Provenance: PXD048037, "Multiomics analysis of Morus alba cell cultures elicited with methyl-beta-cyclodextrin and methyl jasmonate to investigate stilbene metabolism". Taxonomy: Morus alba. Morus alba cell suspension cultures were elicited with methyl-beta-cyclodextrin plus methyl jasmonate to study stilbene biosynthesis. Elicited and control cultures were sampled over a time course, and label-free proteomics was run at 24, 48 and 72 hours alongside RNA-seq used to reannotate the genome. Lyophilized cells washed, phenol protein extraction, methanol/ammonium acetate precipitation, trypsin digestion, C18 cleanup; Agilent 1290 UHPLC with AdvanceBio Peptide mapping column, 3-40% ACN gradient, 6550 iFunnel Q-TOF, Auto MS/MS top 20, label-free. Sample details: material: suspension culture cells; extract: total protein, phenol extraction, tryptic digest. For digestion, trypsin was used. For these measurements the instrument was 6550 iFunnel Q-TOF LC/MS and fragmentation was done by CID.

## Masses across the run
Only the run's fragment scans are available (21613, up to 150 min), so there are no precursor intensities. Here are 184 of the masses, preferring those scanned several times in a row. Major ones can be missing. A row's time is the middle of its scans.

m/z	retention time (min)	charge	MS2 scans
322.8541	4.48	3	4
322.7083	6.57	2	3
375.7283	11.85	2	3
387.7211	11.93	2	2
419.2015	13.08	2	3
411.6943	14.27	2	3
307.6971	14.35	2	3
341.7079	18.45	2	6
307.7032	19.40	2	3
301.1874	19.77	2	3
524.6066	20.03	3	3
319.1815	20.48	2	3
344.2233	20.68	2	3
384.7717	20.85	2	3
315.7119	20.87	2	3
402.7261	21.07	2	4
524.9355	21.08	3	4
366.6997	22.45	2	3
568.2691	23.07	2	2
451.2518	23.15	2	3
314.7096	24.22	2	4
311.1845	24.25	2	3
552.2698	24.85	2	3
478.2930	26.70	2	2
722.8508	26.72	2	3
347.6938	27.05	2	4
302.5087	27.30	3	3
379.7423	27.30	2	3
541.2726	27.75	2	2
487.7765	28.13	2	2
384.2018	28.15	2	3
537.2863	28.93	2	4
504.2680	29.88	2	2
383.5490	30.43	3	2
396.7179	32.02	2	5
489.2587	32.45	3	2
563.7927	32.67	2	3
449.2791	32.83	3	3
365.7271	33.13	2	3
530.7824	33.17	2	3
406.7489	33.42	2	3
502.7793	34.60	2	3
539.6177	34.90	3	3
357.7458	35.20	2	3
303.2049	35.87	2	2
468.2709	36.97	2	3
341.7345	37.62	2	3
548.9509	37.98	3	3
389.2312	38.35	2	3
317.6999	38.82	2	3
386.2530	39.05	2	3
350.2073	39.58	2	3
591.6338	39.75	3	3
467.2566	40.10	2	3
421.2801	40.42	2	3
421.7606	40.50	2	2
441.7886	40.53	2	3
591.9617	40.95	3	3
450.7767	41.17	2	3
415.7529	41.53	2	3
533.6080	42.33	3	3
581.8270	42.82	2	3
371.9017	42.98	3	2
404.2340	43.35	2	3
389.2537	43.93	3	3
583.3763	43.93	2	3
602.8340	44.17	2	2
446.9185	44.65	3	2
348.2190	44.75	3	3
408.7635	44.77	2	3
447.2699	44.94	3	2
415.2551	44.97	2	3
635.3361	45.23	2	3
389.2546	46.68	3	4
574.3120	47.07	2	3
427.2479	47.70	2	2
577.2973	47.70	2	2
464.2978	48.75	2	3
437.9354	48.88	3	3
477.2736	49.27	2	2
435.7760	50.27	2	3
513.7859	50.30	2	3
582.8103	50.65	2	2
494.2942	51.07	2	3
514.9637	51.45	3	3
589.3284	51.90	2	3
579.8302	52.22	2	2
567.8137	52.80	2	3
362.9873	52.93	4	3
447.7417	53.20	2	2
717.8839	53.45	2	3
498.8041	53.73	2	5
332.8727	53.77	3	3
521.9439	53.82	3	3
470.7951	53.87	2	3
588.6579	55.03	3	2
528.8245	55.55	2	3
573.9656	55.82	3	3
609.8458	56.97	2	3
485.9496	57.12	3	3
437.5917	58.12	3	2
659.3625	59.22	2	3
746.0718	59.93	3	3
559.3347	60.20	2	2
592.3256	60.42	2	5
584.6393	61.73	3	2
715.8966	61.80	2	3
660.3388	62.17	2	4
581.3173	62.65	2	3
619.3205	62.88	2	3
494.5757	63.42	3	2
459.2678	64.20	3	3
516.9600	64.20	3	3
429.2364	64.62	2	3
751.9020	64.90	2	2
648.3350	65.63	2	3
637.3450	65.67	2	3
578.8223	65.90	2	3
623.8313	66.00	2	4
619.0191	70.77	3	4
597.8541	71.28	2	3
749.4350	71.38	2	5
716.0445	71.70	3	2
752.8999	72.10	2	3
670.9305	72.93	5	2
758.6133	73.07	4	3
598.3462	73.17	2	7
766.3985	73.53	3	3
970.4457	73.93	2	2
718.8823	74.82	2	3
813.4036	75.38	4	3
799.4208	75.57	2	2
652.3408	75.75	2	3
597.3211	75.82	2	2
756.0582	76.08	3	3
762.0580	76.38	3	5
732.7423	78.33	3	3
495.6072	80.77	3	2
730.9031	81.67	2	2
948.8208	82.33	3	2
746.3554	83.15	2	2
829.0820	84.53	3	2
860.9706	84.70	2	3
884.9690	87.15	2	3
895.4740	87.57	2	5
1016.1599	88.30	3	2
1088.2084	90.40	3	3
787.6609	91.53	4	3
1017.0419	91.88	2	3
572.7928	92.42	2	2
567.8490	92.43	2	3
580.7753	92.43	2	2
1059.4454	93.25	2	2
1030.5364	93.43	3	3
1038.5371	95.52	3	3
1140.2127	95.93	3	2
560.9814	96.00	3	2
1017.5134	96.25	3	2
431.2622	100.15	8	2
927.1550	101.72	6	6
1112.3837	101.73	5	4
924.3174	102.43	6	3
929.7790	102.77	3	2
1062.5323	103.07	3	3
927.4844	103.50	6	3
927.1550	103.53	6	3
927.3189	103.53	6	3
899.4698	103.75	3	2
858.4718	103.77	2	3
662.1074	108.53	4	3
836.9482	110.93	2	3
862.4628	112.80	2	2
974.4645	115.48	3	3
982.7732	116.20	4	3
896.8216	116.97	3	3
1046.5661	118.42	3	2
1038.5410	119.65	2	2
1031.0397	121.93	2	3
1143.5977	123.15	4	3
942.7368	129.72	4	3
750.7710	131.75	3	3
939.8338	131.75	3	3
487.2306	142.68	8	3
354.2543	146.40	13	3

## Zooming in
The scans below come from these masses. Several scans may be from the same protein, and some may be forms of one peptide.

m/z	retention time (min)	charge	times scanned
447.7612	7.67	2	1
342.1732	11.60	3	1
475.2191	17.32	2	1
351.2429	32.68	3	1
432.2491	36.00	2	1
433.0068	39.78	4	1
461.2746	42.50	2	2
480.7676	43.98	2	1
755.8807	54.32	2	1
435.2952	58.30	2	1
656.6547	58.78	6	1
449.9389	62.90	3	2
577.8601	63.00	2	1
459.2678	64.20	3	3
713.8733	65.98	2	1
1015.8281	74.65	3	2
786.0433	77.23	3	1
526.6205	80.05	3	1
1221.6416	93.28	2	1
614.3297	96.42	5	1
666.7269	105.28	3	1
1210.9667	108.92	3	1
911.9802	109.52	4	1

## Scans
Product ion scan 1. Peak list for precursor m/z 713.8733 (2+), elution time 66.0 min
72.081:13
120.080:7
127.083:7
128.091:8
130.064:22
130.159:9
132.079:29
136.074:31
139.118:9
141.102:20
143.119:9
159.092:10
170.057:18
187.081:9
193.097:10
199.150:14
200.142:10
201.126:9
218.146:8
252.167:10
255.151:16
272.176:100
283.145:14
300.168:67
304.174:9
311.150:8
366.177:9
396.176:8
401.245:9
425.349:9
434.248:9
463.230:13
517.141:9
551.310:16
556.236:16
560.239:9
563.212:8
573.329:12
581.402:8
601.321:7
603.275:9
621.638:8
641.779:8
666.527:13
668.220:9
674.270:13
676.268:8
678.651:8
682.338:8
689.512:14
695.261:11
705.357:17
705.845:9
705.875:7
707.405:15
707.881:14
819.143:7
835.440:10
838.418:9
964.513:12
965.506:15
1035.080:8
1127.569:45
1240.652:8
Best hit: WLYEQGVSFVAK (very strong)
Peak labels: immonium V 72.081, immonium F 120.080, immonium Y 136.074, immonium W 159.092, y2-NH3 201.126, y2 218.146, a2 272.176, b2 300.168, b3 463.230, y5 551.310, precursor-NH3++ 705.357, y7 707.405, y9 964.513, y10 1127.569, y11 1240.652

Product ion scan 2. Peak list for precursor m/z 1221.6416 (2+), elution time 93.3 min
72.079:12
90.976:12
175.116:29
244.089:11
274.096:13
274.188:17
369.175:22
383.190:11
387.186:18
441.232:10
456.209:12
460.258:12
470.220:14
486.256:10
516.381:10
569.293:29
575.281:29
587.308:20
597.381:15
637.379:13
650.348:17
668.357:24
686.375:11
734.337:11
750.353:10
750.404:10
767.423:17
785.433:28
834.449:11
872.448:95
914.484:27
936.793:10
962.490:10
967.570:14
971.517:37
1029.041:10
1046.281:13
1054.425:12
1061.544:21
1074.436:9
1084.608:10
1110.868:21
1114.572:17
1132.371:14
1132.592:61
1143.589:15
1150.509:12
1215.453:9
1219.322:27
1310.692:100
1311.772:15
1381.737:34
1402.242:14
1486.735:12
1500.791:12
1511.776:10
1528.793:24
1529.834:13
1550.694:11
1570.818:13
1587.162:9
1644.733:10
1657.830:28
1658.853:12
Best hit: LGSEVTVVEFAPEIVPSLDGEVR (very strong)
Peak labels: immonium V 72.079, y1 175.116, y2 274.188, b4-H2O 369.175, b4 387.186, y4 460.258, b5 486.256, b6-H2O 569.293, y5 575.281, b6 587.308, b7-H2O 668.357, b7 686.375, b8-H2O 767.423, b8 785.433, y8 872.448, b9 914.484, y9 971.517, b10 1061.544, y10 1084.608, b11-H2O 1114.572, b11 1132.592, y12 1310.692, y13 1381.737, y14-NH3 1511.776, y14 1528.793, b15 1570.818, y15 1657.830

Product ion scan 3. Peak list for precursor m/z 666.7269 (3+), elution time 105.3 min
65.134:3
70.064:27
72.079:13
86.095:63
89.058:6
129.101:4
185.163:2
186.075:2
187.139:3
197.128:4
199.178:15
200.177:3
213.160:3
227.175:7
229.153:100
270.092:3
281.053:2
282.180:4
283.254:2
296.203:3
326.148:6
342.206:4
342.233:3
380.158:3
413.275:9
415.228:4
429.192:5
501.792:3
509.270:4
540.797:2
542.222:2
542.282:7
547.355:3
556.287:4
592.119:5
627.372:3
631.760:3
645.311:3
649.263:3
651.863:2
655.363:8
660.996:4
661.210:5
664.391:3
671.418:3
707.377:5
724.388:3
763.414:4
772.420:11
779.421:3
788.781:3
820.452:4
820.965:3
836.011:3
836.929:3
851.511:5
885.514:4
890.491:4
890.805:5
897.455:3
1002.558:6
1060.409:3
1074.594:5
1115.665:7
Best hit: LIDVDVPVVGGHAGITILPL (weak)
Peak labels: immonium P 70.064, immonium V 72.079, immonium L/I 86.095, internal VP 197.128, a2 199.178, b2 227.175, y2 229.153, b3 342.206, y3 342.233, internal DVDV 429.192, b5 556.287, a6 627.372, b6 655.363, b16-H2O++ 763.414, b16++ 772.420, b18++ 885.514

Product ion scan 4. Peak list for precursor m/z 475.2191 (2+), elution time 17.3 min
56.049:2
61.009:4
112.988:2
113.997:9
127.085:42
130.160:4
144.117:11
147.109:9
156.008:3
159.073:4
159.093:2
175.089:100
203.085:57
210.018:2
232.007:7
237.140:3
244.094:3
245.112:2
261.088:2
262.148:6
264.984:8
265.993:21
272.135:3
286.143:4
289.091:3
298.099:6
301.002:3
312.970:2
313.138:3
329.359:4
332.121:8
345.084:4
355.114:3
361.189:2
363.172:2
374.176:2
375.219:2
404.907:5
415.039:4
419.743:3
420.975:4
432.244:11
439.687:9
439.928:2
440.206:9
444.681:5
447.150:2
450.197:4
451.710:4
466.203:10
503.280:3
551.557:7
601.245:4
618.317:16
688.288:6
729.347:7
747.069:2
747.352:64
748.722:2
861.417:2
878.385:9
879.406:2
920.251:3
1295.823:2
Best hit: AMEDAGLDK (very strong)
Peak labels: y1 147.109, a2 175.089, b2 203.085, y2-NH3 245.112, internal ME 261.088, b3 332.121, y7++ 374.176, y3 375.219, y4 432.244, y8++ 439.687, b4 447.150, precursor-H2O++ 466.203, y5 503.280, y6 618.317, b7 688.288, y7-H2O 729.347, y7 747.352, y8 878.385

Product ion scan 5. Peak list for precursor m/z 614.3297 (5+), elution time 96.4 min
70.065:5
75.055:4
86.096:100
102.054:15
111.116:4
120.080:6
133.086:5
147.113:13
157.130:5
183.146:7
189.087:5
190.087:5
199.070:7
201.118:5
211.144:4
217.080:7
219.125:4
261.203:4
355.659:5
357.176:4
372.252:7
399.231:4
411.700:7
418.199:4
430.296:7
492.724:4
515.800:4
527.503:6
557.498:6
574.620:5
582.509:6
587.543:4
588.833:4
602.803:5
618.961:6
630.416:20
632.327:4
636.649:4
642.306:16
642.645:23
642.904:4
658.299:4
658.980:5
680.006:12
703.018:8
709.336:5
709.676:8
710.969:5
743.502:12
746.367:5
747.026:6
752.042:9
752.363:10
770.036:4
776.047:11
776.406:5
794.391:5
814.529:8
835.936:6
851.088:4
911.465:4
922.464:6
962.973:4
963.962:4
Best hit: HFDTAHIYQTEKPLGDAISEALSLGLIK (strong)
Peak labels: immonium P 70.065, immonium L/I 86.096, immonium E 102.054, immonium F 120.080, y1 147.113, internal DT-CO 189.087, internal DT-H2O 199.070, internal PL 211.144, internal DT 217.080, internal LGDA 357.176, y7++ 372.252, b7++ 411.700, y4 430.296, y26^5 557.498, y6 630.416, b17+++ 642.306, b17+++ iso1 642.645, b18+++ 680.006, y7 743.502, b20+++ 752.042, y8 814.529, b17++ 962.973

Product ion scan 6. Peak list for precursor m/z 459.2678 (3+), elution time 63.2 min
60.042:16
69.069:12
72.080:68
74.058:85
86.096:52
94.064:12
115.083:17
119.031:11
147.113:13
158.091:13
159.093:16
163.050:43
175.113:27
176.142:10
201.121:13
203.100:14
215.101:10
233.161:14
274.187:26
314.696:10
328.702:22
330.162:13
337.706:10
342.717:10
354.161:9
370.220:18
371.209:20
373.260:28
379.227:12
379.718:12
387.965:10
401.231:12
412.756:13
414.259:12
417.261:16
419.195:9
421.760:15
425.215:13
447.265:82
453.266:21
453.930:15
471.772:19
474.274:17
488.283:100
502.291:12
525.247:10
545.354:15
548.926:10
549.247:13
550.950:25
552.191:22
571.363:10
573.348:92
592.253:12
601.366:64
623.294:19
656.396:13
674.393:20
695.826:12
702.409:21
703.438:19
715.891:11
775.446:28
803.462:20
Best hit: (+27.99)-KLFGVTTLDVVR (moderate)
Peak labels: immonium V 72.080, immonium L/I 86.096, y1-NH3 158.091, internal DV 215.101, y2 274.187, y3 373.260, precursor-H2O+++ 453.266, y9-NH3++ 471.772, b4 474.274, y4 488.283, b5 573.348, y5 601.366, b6 674.393, y6 702.409, b7 775.446, y7 803.462

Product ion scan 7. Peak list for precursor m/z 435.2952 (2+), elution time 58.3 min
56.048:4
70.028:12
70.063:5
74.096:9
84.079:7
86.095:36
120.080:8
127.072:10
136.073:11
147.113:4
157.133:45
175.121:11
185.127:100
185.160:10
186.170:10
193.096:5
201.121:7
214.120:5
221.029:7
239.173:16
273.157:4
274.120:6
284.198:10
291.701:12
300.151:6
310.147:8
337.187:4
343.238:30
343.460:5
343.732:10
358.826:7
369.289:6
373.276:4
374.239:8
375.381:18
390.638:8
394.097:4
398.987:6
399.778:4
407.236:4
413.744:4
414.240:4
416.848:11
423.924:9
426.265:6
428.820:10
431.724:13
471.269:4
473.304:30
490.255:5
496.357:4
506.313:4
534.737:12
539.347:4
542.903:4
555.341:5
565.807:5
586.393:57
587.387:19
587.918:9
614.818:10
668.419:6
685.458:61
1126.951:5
Best hit: ALVLVNLK (very strong)
Peak labels: immonium L/I 86.095, y1 147.113, a2 157.133, b2 185.127, internal VN 214.120, b3 284.198, y6++ 343.238, y3 374.239, y7++ 399.778, y4 473.304, b5 496.357, y5 586.393, y6 685.458

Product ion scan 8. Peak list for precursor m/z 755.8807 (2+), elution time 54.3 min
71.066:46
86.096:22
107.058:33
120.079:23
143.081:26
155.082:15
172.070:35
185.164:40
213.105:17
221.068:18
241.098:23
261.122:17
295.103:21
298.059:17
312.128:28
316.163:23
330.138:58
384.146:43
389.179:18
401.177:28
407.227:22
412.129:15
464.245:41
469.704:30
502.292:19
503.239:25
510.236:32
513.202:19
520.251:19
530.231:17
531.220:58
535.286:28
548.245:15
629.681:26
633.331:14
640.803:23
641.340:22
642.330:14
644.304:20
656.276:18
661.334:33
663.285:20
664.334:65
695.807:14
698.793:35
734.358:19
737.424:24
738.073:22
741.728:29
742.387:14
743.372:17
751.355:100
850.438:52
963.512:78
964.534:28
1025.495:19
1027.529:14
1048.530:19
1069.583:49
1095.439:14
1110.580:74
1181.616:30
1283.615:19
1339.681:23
Best hit: GNSAAFLVSEAGPYK (very strong)
Peak labels: immonium L/I 86.096, immonium F 120.079, internal AA 143.081, internal GP 155.082, b2 172.070, internal PY 261.122, b4-H2O 312.128, b4 330.138, b5-NH3 384.146, internal AGPY 389.179, b5 401.177, y3 407.227, y4 464.245, a6 520.251, b6-H2O 530.231, b6-NH3 531.220, y5 535.286, b6 548.245, a7 633.331, b7-NH3 644.304, b7 661.334, y6 664.334, b8-H2O 742.387, b8-NH3 743.372, y7 751.355, y8 850.438, y9 963.512, y10 1110.580, y11 1181.616, y13 1339.681

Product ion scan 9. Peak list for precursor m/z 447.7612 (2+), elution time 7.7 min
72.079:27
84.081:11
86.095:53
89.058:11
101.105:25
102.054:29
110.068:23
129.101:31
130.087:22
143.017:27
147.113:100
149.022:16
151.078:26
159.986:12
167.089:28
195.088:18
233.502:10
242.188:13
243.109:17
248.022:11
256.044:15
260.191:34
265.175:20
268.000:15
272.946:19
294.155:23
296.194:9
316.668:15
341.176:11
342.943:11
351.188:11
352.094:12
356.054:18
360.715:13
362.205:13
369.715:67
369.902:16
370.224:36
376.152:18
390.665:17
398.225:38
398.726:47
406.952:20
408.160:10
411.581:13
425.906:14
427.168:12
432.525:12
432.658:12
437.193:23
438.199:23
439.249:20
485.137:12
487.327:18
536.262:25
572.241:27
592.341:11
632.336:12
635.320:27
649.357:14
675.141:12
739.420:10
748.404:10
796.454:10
Best hit: VGHNQVLK (very strong)
Peak labels: immonium V 72.079, immonium K-NH3 84.081, immonium L/I 86.095, a2 129.101, y1-NH3 130.087, y1 147.113, b3 294.155, y6++ 369.715, y7++ 398.225, precursor-NH3++ 439.249, y4 487.327, b5 536.262, b6 635.320, b7 748.404

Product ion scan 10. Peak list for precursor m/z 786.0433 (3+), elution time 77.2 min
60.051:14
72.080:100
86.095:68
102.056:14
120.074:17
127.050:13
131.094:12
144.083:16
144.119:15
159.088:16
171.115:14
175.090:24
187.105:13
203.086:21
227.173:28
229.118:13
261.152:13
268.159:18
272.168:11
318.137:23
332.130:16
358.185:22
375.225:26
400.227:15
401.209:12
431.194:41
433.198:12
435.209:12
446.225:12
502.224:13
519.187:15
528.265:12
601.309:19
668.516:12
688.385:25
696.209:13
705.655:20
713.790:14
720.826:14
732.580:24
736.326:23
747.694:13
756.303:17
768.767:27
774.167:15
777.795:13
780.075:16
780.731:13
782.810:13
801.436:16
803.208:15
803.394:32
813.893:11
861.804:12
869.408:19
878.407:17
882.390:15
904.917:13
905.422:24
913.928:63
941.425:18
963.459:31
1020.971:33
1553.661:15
Best hit: VCLDVAEAQHAMDGLDWQGAVK (strong)
Peak labels: immonium V 72.080, immonium L/I 86.095, immonium E 102.056, a2 175.090, b2 203.086, internal LD 229.118, internal CLD 332.130, b4 431.194, b6 601.309, y6 688.385, b14++ 720.826, y7 803.394, y15++ 813.893, y16-H2O++ 869.408, y16++ 878.407, y17-H2O++ 904.917, y17-NH3++ 905.422, y17++ 913.928, y18++ 963.459, y19++ 1020.971

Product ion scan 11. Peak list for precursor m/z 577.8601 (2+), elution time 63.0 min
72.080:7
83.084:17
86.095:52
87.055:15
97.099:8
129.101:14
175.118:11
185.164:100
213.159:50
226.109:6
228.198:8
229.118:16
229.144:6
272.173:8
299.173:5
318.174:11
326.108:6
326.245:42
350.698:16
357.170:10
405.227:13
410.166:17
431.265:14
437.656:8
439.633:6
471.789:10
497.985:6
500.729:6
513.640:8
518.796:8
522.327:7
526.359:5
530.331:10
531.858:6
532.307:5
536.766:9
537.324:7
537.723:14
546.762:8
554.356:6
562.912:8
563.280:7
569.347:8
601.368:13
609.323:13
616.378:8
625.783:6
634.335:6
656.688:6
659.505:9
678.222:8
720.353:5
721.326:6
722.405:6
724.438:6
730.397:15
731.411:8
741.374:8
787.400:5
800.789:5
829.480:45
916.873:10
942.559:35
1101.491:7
Best hit: VIIVEAVIGNK (very strong)
Peak labels: immonium V 72.080, immonium L/I 86.095, immonium N 87.055, y1-H2O 129.101, a2 185.164, b2 213.159, internal VE 229.118, y3 318.174, b3 326.245, y4 431.265, y9++ 471.789, a5 526.359, y5 530.331, b5 554.356, precursor-NH3++ 569.347, y6 601.368, y7 730.397, y8 829.480, y9 942.559

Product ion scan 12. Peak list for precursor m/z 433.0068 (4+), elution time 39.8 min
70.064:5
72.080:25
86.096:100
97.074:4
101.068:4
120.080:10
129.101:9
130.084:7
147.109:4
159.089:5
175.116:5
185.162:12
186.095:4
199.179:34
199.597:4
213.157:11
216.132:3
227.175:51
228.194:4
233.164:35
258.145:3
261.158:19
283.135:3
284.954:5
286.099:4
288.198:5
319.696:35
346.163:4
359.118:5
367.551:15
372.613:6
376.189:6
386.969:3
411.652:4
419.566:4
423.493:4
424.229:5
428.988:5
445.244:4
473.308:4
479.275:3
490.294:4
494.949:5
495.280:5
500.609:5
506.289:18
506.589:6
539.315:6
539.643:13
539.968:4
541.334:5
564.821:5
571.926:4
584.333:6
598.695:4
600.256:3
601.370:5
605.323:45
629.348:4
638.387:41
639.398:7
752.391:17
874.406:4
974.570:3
Best hit: IVNKDGKPYIQVNIK (strong)
Peak labels: immonium P 70.064, immonium V 72.080, immonium L/I 86.096, y1-H2O 129.101, y1-NH3 130.084, a2 185.162, b2 213.157, b11+++ 419.566, y4 473.308, y8-NH3++ 479.275, y13+++ 506.289, y14+++ 539.315, b10++ 564.821, y5-NH3 584.333, y5 601.370, y11-NH3++ 629.348, y8 974.570

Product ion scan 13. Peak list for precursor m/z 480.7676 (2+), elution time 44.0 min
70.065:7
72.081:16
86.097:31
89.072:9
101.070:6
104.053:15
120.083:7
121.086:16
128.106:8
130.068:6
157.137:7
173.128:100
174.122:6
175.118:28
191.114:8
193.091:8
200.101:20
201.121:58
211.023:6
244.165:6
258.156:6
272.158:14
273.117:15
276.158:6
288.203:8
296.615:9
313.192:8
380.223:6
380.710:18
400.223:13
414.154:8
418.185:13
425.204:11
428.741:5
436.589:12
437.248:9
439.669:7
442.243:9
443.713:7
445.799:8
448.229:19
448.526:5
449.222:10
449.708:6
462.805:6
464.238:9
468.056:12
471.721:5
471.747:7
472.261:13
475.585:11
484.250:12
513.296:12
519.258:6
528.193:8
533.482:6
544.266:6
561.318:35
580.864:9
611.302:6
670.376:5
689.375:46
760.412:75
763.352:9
Best hit: SLAQIC(+57.02)LR (very strong)
Peak labels: immonium L/I 86.097, immonium Q 101.070, a2 173.128, y1 175.118, internal AQ 200.101, b2 201.121, a3 244.165, b3 272.158, y2 288.203, y6++ 380.710, b4 400.223, y7-NH3++ 428.741, y7++ 437.248, y3 448.229, precursor-NH3++ 472.261, b5 513.296, y4 561.318, y5 689.375, y6 760.412

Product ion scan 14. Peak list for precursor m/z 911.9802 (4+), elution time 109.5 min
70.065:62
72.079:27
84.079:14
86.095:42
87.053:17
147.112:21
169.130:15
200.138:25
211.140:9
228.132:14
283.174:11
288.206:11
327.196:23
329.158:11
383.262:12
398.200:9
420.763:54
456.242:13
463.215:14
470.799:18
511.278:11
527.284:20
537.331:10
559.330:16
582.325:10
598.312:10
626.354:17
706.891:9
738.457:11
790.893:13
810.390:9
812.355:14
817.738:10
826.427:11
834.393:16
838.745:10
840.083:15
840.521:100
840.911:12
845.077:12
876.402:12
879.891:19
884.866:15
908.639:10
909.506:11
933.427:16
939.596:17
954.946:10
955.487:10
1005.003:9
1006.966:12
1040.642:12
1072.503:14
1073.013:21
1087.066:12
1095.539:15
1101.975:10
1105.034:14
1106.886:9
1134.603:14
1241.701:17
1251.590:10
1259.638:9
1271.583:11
Best hit: none found

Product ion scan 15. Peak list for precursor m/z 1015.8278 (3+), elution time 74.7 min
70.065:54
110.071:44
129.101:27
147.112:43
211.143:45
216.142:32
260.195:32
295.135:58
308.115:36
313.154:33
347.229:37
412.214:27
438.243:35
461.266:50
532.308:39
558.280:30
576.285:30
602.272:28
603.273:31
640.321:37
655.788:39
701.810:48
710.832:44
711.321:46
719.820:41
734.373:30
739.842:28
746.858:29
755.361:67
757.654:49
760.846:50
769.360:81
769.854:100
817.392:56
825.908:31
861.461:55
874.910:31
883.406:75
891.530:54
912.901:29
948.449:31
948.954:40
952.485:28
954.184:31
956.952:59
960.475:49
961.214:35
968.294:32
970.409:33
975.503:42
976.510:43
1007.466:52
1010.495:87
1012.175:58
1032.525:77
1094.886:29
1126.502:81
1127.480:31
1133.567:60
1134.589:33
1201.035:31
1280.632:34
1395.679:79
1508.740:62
Best hit: GVAADLSHC(+57.02)NTPSQVLDFTGNSELANSLK (very strong)
Peak labels: immonium P 70.065, immonium H 110.071, a2 129.101, y1 147.112, y2 260.195, y3 347.229, internal PSQV 412.214, y4 461.266, y5 532.308, y11-H2O++ 558.280, b12-H2O++ 603.273, b13++ 655.788, b14-NH3++ 711.321, b14++ 719.820, b15-NH3++ 760.846, b15++ 769.360, b16-NH3++ 817.392, b16++ 825.908, y8 861.461, b17-NH3++ 874.910, b17++ 883.406, b18-NH3++ 948.449, b18-NH3++ iso1 948.954, b18++ 956.952, y18++ 960.475, y9 975.503, y9 iso1 976.510, b19++ 1007.466, y10 1032.525, b11 1126.502, y11 1133.567, b23++ 1201.035, y12 1280.632, y13 1395.679, y14 1508.740

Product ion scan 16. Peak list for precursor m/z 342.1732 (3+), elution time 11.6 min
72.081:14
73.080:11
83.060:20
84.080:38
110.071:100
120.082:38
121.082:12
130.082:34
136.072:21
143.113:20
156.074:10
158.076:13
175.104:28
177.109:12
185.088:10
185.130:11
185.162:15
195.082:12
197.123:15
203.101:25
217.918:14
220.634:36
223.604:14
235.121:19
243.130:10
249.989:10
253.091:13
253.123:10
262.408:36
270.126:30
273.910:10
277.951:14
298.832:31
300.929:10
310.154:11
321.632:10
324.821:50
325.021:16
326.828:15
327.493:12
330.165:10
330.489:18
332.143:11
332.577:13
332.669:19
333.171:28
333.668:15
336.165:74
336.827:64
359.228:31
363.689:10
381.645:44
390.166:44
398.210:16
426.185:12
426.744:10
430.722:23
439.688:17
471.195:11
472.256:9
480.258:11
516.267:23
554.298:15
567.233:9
Best hit: (+27.99)-HSFANHGVK (very weak); alternatively HS(+27.99)FANHGVK (very weak)
Too few site-determining ions to place the modification firmly.
Peak labels for the leading candidate: immonium V 72.081, immonium K-NH3 84.080, immonium H 110.071, immonium F 120.082, y4++ 220.634, b2 253.091, precursor-H2O+++ 336.165, b7-NH3++ 381.645, b7++ 390.166, b8++ 439.688, b4 471.195, y5 554.298, b5-H2O 567.233

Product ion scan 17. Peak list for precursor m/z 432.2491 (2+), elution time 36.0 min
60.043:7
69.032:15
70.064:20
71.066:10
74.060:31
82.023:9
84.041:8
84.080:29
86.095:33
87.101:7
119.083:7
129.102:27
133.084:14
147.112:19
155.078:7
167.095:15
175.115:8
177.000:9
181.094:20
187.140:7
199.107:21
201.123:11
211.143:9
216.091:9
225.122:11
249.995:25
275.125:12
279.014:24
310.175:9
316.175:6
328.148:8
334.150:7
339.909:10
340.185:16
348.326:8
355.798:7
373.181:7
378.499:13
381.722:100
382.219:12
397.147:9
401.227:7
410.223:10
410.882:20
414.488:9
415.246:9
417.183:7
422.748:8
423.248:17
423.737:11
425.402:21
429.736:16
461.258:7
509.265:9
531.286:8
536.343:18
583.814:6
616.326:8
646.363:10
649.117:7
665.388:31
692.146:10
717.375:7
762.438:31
Best hit: TPELLYK (strong)
Peak labels: immonium P 70.064, a1 74.060, immonium K-NH3 84.080, immonium L/I 86.095, y1-H2O 129.102, y1 147.112, b2-H2O 181.094, b2 199.107, y2 310.175, b3 328.148, internal PEL 340.185, y6++ 381.722, precursor-NH3++ 423.737, y4 536.343, internal PELLY 616.326, y5 665.388, b6 717.375, y6 762.438

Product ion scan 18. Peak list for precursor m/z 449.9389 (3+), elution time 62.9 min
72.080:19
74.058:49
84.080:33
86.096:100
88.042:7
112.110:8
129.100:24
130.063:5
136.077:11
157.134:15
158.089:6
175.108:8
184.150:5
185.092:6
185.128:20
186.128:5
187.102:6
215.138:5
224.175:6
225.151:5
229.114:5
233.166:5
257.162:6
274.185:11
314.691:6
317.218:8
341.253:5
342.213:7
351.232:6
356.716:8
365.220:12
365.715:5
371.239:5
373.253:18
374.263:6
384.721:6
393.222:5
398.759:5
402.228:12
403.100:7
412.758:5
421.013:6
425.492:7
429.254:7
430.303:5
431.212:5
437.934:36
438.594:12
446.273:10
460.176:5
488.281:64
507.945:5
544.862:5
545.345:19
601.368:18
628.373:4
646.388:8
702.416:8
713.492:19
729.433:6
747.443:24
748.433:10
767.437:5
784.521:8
Best hit: KLFGVTTLDVVR (very strong)
Peak labels: immonium V 72.080, immonium T 74.058, immonium K-NH3 84.080, immonium L/I 86.096, y1-NH3 158.089, b3-H2O++ 186.128, internal TL 215.138, b2-H2O 224.175, y2-NH3 257.162, y2 274.185, b6-H2O++ 314.691, b7-H2O++ 365.220, b7-NH3++ 365.715, b3-H2O 371.239, y3 373.253, y7-H2O++ 393.222, y7++ 402.228, b4-NH3 429.254, internal TTLD 431.212, b4 446.273, y4 488.281, b5 545.345, y5 601.368, b6-H2O 628.373, b6 646.388, y6 702.416, b7-H2O 729.433, b7 747.443

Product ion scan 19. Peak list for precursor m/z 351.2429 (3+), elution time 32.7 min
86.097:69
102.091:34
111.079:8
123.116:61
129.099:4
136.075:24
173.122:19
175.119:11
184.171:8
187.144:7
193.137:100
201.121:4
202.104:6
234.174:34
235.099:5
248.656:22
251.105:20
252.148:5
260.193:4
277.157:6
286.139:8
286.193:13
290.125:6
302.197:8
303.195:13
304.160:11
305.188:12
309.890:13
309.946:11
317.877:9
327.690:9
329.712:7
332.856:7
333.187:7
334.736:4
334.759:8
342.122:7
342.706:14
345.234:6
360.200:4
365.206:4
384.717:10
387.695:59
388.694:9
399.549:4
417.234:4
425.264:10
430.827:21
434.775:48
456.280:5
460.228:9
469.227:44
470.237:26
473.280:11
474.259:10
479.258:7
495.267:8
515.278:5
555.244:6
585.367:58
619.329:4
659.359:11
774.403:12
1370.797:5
Best hit: none found

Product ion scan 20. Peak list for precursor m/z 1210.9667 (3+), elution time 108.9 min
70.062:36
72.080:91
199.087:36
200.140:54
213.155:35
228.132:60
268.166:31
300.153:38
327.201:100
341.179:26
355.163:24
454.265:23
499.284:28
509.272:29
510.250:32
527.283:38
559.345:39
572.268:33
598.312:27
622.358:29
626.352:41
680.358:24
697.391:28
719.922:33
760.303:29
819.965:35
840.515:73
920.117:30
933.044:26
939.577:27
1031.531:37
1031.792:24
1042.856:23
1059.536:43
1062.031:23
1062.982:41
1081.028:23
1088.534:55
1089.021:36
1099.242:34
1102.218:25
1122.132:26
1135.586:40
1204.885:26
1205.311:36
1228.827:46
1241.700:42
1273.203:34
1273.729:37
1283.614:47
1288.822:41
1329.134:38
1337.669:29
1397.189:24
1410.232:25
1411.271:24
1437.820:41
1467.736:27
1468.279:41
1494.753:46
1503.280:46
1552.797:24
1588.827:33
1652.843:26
Best hit: NLVEAVADNC(+57.02)PDAFIHIISNPVNSTVPIAAEVLK (strong)
Peak labels: immonium P 70.062, immonium V 72.080, a2 200.140, b2 228.132, internal VEA 300.153, b3 327.201, a5 499.284, b5-H2O 509.272, b5-NH3 510.250, b5 527.283, y5 559.345, b6 626.352, b7-NH3 680.358, b7 697.391, y16++ 819.965, y8 840.515, y18++ 933.044, y9 939.577, b20-H2O++ 1088.534, b20-NH3++ 1089.021, precursor-NH3+++ 1205.311, y12 1241.700, y24++ 1273.203, b25-H2O++ 1337.669, y26++ 1410.232, y14 1437.820, y27++ 1467.736, y28-NH3++ 1494.753, y28++ 1503.280, y29++ 1552.797, y31++ 1652.843

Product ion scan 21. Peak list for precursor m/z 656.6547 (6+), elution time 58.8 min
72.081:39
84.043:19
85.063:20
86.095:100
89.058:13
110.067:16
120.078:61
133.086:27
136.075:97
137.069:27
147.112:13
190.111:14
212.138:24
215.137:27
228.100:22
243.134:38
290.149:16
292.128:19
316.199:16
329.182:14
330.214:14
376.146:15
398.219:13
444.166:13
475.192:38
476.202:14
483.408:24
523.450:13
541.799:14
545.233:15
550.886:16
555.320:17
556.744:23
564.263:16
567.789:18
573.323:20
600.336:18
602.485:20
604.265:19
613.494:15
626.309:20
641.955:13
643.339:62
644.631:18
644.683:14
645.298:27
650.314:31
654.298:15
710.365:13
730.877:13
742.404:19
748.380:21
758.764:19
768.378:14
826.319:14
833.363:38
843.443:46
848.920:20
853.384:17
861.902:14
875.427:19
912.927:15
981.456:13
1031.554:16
Best hit: unidentified

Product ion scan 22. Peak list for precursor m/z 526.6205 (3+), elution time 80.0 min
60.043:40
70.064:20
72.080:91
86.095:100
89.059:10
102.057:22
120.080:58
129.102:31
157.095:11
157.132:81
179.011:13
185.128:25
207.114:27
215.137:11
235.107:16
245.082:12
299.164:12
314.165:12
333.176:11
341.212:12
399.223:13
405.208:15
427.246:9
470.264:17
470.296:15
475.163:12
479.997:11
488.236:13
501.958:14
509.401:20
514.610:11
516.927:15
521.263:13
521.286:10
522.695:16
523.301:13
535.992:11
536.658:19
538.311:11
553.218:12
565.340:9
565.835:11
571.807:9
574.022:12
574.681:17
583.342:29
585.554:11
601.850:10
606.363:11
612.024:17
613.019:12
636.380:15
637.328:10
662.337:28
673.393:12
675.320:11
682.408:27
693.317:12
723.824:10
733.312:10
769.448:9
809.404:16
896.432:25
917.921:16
Best hit: AIGVELVSFDEALSK (very strong)
Peak labels: immonium V 72.080, immonium L/I 86.095, immonium F 120.080, y1-H2O 129.102, a2 157.132, b2 185.128, internal SF-CO 207.114, internal SF 235.107, b4 341.212, internal IGVE 399.223, y7++ 405.208, b5 470.264, b6-H2O 565.340, b6 583.342, y6 662.337, b7 682.408, b8 769.448, y7 809.404, y8 896.432

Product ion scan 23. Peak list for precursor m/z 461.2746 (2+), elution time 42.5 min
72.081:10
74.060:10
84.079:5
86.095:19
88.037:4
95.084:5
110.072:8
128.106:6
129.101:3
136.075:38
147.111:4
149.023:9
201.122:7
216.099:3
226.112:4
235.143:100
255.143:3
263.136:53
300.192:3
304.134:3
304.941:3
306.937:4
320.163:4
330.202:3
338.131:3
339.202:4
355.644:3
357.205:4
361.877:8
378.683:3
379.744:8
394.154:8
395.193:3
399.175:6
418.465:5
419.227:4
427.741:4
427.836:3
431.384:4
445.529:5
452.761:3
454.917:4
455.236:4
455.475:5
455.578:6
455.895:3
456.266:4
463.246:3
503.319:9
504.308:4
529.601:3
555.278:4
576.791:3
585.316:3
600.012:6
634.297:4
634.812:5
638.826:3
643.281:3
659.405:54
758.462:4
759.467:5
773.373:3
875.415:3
Best hit: YVGVSLVGK (strong)
Peak labels: immonium V 72.081, immonium L/I 86.095, y1-H2O 129.101, immonium Y 136.075, y1 147.111, internal SL 201.122, a2 235.143, b2 263.136, internal VSL 300.192, b3 320.163, y7++ 330.202, y8++ 379.744, b4 419.227, precursor-NH3++ 452.761, y5 503.319, y7 659.405, y8 758.462

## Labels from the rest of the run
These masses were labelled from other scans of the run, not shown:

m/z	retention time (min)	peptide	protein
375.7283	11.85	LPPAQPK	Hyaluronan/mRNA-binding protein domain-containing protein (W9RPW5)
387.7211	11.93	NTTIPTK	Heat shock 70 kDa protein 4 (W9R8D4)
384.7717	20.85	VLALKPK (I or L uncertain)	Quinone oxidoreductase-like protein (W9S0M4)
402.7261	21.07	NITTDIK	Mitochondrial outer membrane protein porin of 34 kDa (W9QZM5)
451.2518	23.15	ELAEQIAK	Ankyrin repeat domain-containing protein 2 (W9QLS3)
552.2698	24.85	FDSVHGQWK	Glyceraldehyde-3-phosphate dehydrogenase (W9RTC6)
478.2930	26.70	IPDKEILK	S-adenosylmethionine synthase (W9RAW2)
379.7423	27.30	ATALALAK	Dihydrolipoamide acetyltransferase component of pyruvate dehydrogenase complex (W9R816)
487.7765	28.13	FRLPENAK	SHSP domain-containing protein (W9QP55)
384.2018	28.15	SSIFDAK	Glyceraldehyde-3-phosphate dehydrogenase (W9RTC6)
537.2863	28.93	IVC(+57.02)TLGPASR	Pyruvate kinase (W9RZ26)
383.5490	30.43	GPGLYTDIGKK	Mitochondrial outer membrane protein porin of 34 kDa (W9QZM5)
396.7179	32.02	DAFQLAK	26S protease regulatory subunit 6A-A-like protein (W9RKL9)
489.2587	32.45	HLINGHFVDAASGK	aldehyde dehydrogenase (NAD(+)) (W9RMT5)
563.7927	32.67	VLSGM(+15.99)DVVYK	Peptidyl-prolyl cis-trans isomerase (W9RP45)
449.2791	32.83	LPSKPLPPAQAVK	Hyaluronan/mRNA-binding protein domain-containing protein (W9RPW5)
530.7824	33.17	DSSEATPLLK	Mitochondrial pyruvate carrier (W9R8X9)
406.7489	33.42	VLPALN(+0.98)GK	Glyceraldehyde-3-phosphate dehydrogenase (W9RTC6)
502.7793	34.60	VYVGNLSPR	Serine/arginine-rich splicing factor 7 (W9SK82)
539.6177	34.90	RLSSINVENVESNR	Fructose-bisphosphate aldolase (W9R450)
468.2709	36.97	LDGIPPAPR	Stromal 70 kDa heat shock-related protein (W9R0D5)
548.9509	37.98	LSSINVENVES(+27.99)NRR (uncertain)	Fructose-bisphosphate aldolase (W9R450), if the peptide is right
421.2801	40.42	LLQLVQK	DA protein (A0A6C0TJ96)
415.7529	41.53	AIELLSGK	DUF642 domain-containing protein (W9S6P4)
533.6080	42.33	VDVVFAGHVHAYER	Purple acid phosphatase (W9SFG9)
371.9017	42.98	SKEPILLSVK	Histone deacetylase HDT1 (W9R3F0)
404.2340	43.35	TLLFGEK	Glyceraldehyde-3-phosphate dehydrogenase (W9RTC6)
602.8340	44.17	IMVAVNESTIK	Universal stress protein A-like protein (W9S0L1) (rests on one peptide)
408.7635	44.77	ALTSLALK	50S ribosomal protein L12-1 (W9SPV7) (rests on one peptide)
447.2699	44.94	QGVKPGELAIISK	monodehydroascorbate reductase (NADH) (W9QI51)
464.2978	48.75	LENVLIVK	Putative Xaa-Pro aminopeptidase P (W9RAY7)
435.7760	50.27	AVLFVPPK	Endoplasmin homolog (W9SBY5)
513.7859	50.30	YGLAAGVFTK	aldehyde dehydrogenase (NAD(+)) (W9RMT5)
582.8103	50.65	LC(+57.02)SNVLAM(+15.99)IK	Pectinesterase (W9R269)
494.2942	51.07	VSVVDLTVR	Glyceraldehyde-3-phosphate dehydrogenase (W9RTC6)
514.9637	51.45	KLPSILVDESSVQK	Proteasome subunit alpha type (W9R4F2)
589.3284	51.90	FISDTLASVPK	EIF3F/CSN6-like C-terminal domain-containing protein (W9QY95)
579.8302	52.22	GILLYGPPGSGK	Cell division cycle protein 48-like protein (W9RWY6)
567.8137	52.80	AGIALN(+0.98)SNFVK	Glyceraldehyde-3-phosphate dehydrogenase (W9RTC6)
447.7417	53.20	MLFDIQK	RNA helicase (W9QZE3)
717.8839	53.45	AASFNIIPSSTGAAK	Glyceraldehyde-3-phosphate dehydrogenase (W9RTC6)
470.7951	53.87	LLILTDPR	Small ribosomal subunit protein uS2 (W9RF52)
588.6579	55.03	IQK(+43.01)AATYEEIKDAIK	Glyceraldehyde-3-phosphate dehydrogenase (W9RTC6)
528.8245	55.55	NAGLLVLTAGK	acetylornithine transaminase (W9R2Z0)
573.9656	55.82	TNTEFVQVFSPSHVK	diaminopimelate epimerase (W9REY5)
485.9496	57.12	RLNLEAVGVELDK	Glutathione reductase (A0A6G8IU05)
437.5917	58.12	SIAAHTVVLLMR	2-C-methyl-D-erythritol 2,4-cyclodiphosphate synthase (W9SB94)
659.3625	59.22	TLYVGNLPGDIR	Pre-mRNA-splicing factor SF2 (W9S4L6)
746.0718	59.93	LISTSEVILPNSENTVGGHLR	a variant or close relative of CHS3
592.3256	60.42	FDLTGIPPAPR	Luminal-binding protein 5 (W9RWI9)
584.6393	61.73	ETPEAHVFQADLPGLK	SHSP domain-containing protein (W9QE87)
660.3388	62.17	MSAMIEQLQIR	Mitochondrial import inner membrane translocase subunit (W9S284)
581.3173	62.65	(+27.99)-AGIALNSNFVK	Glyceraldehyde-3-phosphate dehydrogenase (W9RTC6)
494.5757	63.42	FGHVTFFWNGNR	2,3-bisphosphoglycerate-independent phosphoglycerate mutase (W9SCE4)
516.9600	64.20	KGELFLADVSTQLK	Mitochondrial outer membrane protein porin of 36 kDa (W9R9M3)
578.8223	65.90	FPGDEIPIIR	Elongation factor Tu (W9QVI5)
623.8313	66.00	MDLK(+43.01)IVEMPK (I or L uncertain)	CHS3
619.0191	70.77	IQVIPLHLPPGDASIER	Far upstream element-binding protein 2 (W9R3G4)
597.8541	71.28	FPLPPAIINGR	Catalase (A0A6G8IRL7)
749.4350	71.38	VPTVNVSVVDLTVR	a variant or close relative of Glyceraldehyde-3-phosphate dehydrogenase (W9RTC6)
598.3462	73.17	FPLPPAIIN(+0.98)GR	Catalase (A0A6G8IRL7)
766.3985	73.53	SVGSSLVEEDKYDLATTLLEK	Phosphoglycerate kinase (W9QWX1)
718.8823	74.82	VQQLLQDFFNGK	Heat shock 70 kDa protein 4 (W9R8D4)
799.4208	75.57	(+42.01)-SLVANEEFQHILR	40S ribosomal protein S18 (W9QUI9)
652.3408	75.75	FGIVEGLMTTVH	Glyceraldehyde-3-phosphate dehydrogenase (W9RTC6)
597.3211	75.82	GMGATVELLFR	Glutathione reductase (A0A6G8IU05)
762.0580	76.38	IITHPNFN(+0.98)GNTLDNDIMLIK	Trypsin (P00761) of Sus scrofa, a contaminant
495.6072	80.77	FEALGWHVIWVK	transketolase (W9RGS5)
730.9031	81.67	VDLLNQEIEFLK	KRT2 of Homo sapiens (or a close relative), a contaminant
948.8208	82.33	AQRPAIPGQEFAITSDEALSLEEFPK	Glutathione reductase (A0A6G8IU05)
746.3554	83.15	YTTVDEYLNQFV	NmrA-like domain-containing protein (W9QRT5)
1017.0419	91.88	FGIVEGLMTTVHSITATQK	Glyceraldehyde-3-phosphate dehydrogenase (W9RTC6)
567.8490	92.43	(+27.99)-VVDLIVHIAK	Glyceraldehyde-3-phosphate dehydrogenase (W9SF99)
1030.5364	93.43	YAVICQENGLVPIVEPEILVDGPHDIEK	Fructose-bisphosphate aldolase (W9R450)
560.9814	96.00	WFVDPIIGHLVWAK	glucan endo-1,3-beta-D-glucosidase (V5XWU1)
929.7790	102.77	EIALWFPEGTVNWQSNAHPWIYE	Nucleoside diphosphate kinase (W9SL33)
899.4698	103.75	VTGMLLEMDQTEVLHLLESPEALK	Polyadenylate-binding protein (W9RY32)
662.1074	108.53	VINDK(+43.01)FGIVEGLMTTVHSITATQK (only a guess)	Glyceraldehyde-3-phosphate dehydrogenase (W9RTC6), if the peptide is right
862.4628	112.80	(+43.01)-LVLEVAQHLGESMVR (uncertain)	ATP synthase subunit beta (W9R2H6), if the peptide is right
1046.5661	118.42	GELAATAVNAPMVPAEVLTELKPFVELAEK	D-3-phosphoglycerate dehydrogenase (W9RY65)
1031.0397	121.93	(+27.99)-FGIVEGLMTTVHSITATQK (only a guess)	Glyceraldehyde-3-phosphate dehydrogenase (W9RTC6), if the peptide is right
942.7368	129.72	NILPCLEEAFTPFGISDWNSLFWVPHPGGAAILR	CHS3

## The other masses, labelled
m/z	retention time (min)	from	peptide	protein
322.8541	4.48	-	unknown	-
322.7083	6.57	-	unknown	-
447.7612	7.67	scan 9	VGHNQVLK	Putative NAD(P)H-dependent oxidoreductase 1 (W9RMY9)
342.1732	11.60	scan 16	(+27.99)-HSFANHGVK (only a guess)	Dihydrolipoyl dehydrogenase (W9R882), if the peptide is right
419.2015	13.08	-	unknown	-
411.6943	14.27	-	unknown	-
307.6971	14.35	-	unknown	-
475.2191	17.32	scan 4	AMEDAGLDK	Luminal-binding protein 5 (W9RWI9)
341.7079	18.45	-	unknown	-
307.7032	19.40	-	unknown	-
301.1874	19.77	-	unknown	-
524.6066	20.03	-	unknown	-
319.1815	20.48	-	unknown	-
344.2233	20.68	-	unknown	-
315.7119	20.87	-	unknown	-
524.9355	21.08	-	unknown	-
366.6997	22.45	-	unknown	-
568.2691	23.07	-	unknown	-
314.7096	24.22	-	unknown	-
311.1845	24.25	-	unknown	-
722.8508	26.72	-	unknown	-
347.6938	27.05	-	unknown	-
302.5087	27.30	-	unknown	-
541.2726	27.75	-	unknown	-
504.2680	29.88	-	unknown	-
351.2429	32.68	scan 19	unknown	-
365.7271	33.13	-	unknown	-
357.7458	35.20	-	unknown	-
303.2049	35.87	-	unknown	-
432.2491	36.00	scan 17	TPELLYK	HDS
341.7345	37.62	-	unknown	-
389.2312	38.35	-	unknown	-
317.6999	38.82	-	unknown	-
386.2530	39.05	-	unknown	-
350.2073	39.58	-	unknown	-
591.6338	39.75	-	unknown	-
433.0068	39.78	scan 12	IVNKDGKPYIQVNIK	Luminal-binding protein 5 (W9RWI9)
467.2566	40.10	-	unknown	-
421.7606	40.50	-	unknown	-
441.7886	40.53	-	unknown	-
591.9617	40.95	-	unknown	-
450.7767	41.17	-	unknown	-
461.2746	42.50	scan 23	YVGVSLVGK	D-3-phosphoglycerate dehydrogenase (W9RY65)
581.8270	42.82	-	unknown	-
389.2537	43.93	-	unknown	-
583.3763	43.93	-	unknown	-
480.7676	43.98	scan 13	SLAQIC(+57.02)LR	Putative NAD(P)H-dependent oxidoreductase 1 (W9RMY9)
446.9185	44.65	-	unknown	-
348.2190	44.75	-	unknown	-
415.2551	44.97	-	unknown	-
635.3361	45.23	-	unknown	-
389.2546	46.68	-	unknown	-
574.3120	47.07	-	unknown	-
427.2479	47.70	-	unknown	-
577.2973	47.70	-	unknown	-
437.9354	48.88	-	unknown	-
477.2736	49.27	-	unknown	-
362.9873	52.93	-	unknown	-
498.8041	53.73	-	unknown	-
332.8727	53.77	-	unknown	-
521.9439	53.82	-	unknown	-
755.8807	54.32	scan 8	GNSAAFLVSEAGPYK	Putative NAD(P)H-dependent oxidoreductase 1 (W9RMY9)
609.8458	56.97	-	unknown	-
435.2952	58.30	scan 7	ALVLVNLK	HDS
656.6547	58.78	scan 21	unknown	-
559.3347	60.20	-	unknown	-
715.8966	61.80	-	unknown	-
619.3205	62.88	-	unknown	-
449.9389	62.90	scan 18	KLFGVTTLDVVR	Malate dehydrogenase (W9QNR6)
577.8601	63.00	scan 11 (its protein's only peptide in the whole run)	VIIVEAVIGNK	3'-hydroxy-N-methyl-(S)-coclaurine 4'-O-methyltransferase (W9RTM0) (rests on one peptide)
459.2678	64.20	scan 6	(+27.99)-KLFGVTTLDVVR (uncertain)	Malate dehydrogenase (W9QNR6), if the peptide is right
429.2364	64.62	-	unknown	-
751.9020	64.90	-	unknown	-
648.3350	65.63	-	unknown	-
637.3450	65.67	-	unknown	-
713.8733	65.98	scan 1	WLYEQGVSFVAK	Putative NAD(P)H-dependent oxidoreductase 1 (W9RMY9)
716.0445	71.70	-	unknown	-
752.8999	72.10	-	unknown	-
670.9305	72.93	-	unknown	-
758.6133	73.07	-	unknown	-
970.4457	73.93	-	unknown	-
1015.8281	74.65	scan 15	GVAADLSHC(+57.02)NTPSQVLDFTGNSELANSLK	Malate dehydrogenase (W9QNR6)
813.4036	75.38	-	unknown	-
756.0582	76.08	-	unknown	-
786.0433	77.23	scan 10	VCLDVAEAQHAMDGLDWQGAVK	Protein usf (W9QIC5)
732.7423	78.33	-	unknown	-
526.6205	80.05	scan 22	AIGVELVSFDEALSK	D-3-phosphoglycerate dehydrogenase (W9RY65)
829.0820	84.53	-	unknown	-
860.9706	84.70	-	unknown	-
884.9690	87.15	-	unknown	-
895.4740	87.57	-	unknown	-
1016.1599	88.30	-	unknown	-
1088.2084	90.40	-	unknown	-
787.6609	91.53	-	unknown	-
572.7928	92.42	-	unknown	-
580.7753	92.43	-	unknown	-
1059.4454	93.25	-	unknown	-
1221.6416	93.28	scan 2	LGSEVTVVEFAPEIVPSLDGEVR	Dihydrolipoyl dehydrogenase (W9R882)
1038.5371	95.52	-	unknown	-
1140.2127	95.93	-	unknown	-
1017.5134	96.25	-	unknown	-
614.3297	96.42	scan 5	HFDTAHIYQTEKPLGDAISEALSLGLIK	Putative NAD(P)H-dependent oxidoreductase 1 (W9RMY9)
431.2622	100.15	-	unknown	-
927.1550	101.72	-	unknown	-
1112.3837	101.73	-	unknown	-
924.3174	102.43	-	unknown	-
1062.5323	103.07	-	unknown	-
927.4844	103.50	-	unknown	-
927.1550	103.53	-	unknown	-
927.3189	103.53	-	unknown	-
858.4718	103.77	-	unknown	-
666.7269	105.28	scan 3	LIDVDVPVVGGHAGITILPL (uncertain)	Malate dehydrogenase (W9QNR6), if the peptide is right
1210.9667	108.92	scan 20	NLVEAVADNC(+57.02)PDAFIHIISNPVNSTVPIAAEVLK	Malate dehydrogenase (W9QNR6)
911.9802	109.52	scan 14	unknown	-
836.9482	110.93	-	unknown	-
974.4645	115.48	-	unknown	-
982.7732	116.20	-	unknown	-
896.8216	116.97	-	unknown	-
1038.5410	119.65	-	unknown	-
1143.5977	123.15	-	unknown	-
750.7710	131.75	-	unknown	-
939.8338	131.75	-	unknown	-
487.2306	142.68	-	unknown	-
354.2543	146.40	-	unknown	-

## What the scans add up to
- Scans 1, 5, 8, 9 and 13: 5 peptides of Putative NAD(P)H-dependent oxidoreductase 1 (L484_012247, W9RMY9, Morus notabilis). These scans cover residues 49-76, 230-237, 246-265 and 299-313 of its 323 residues.
- Scans 4 and 12: 2 peptides of Luminal-binding protein 5 (L484_007819, W9RWI9, Morus notabilis). These scans cover residues 126-140 and 352-360 of its 667 residues.
- Scans 7 and 17: 2 peptides of 4-hydroxy-3-methylbut-2-en-1-yl diphosphate synthase (ferredoxin), chloroplastic (HDS, A0A1D8KVW1, Morus alba). These scans cover residues 425-431 and 494-501 of its 740 residues.
- Scans 15, 18 and 20: 3 peptides of Malate dehydrogenase (L484_015952, W9QNR6, Morus notabilis). These scans cover residues 116-144, 176-209 and 218-229 of its 396 residues. Scans 3 and 6 may belong here too.
- Scans 22 and 23: 2 peptides of D-3-phosphoglycerate dehydrogenase (L484_027470, W9RY65, Morus notabilis). These scans cover residues 10-18 and 57-71 of its 420 residues.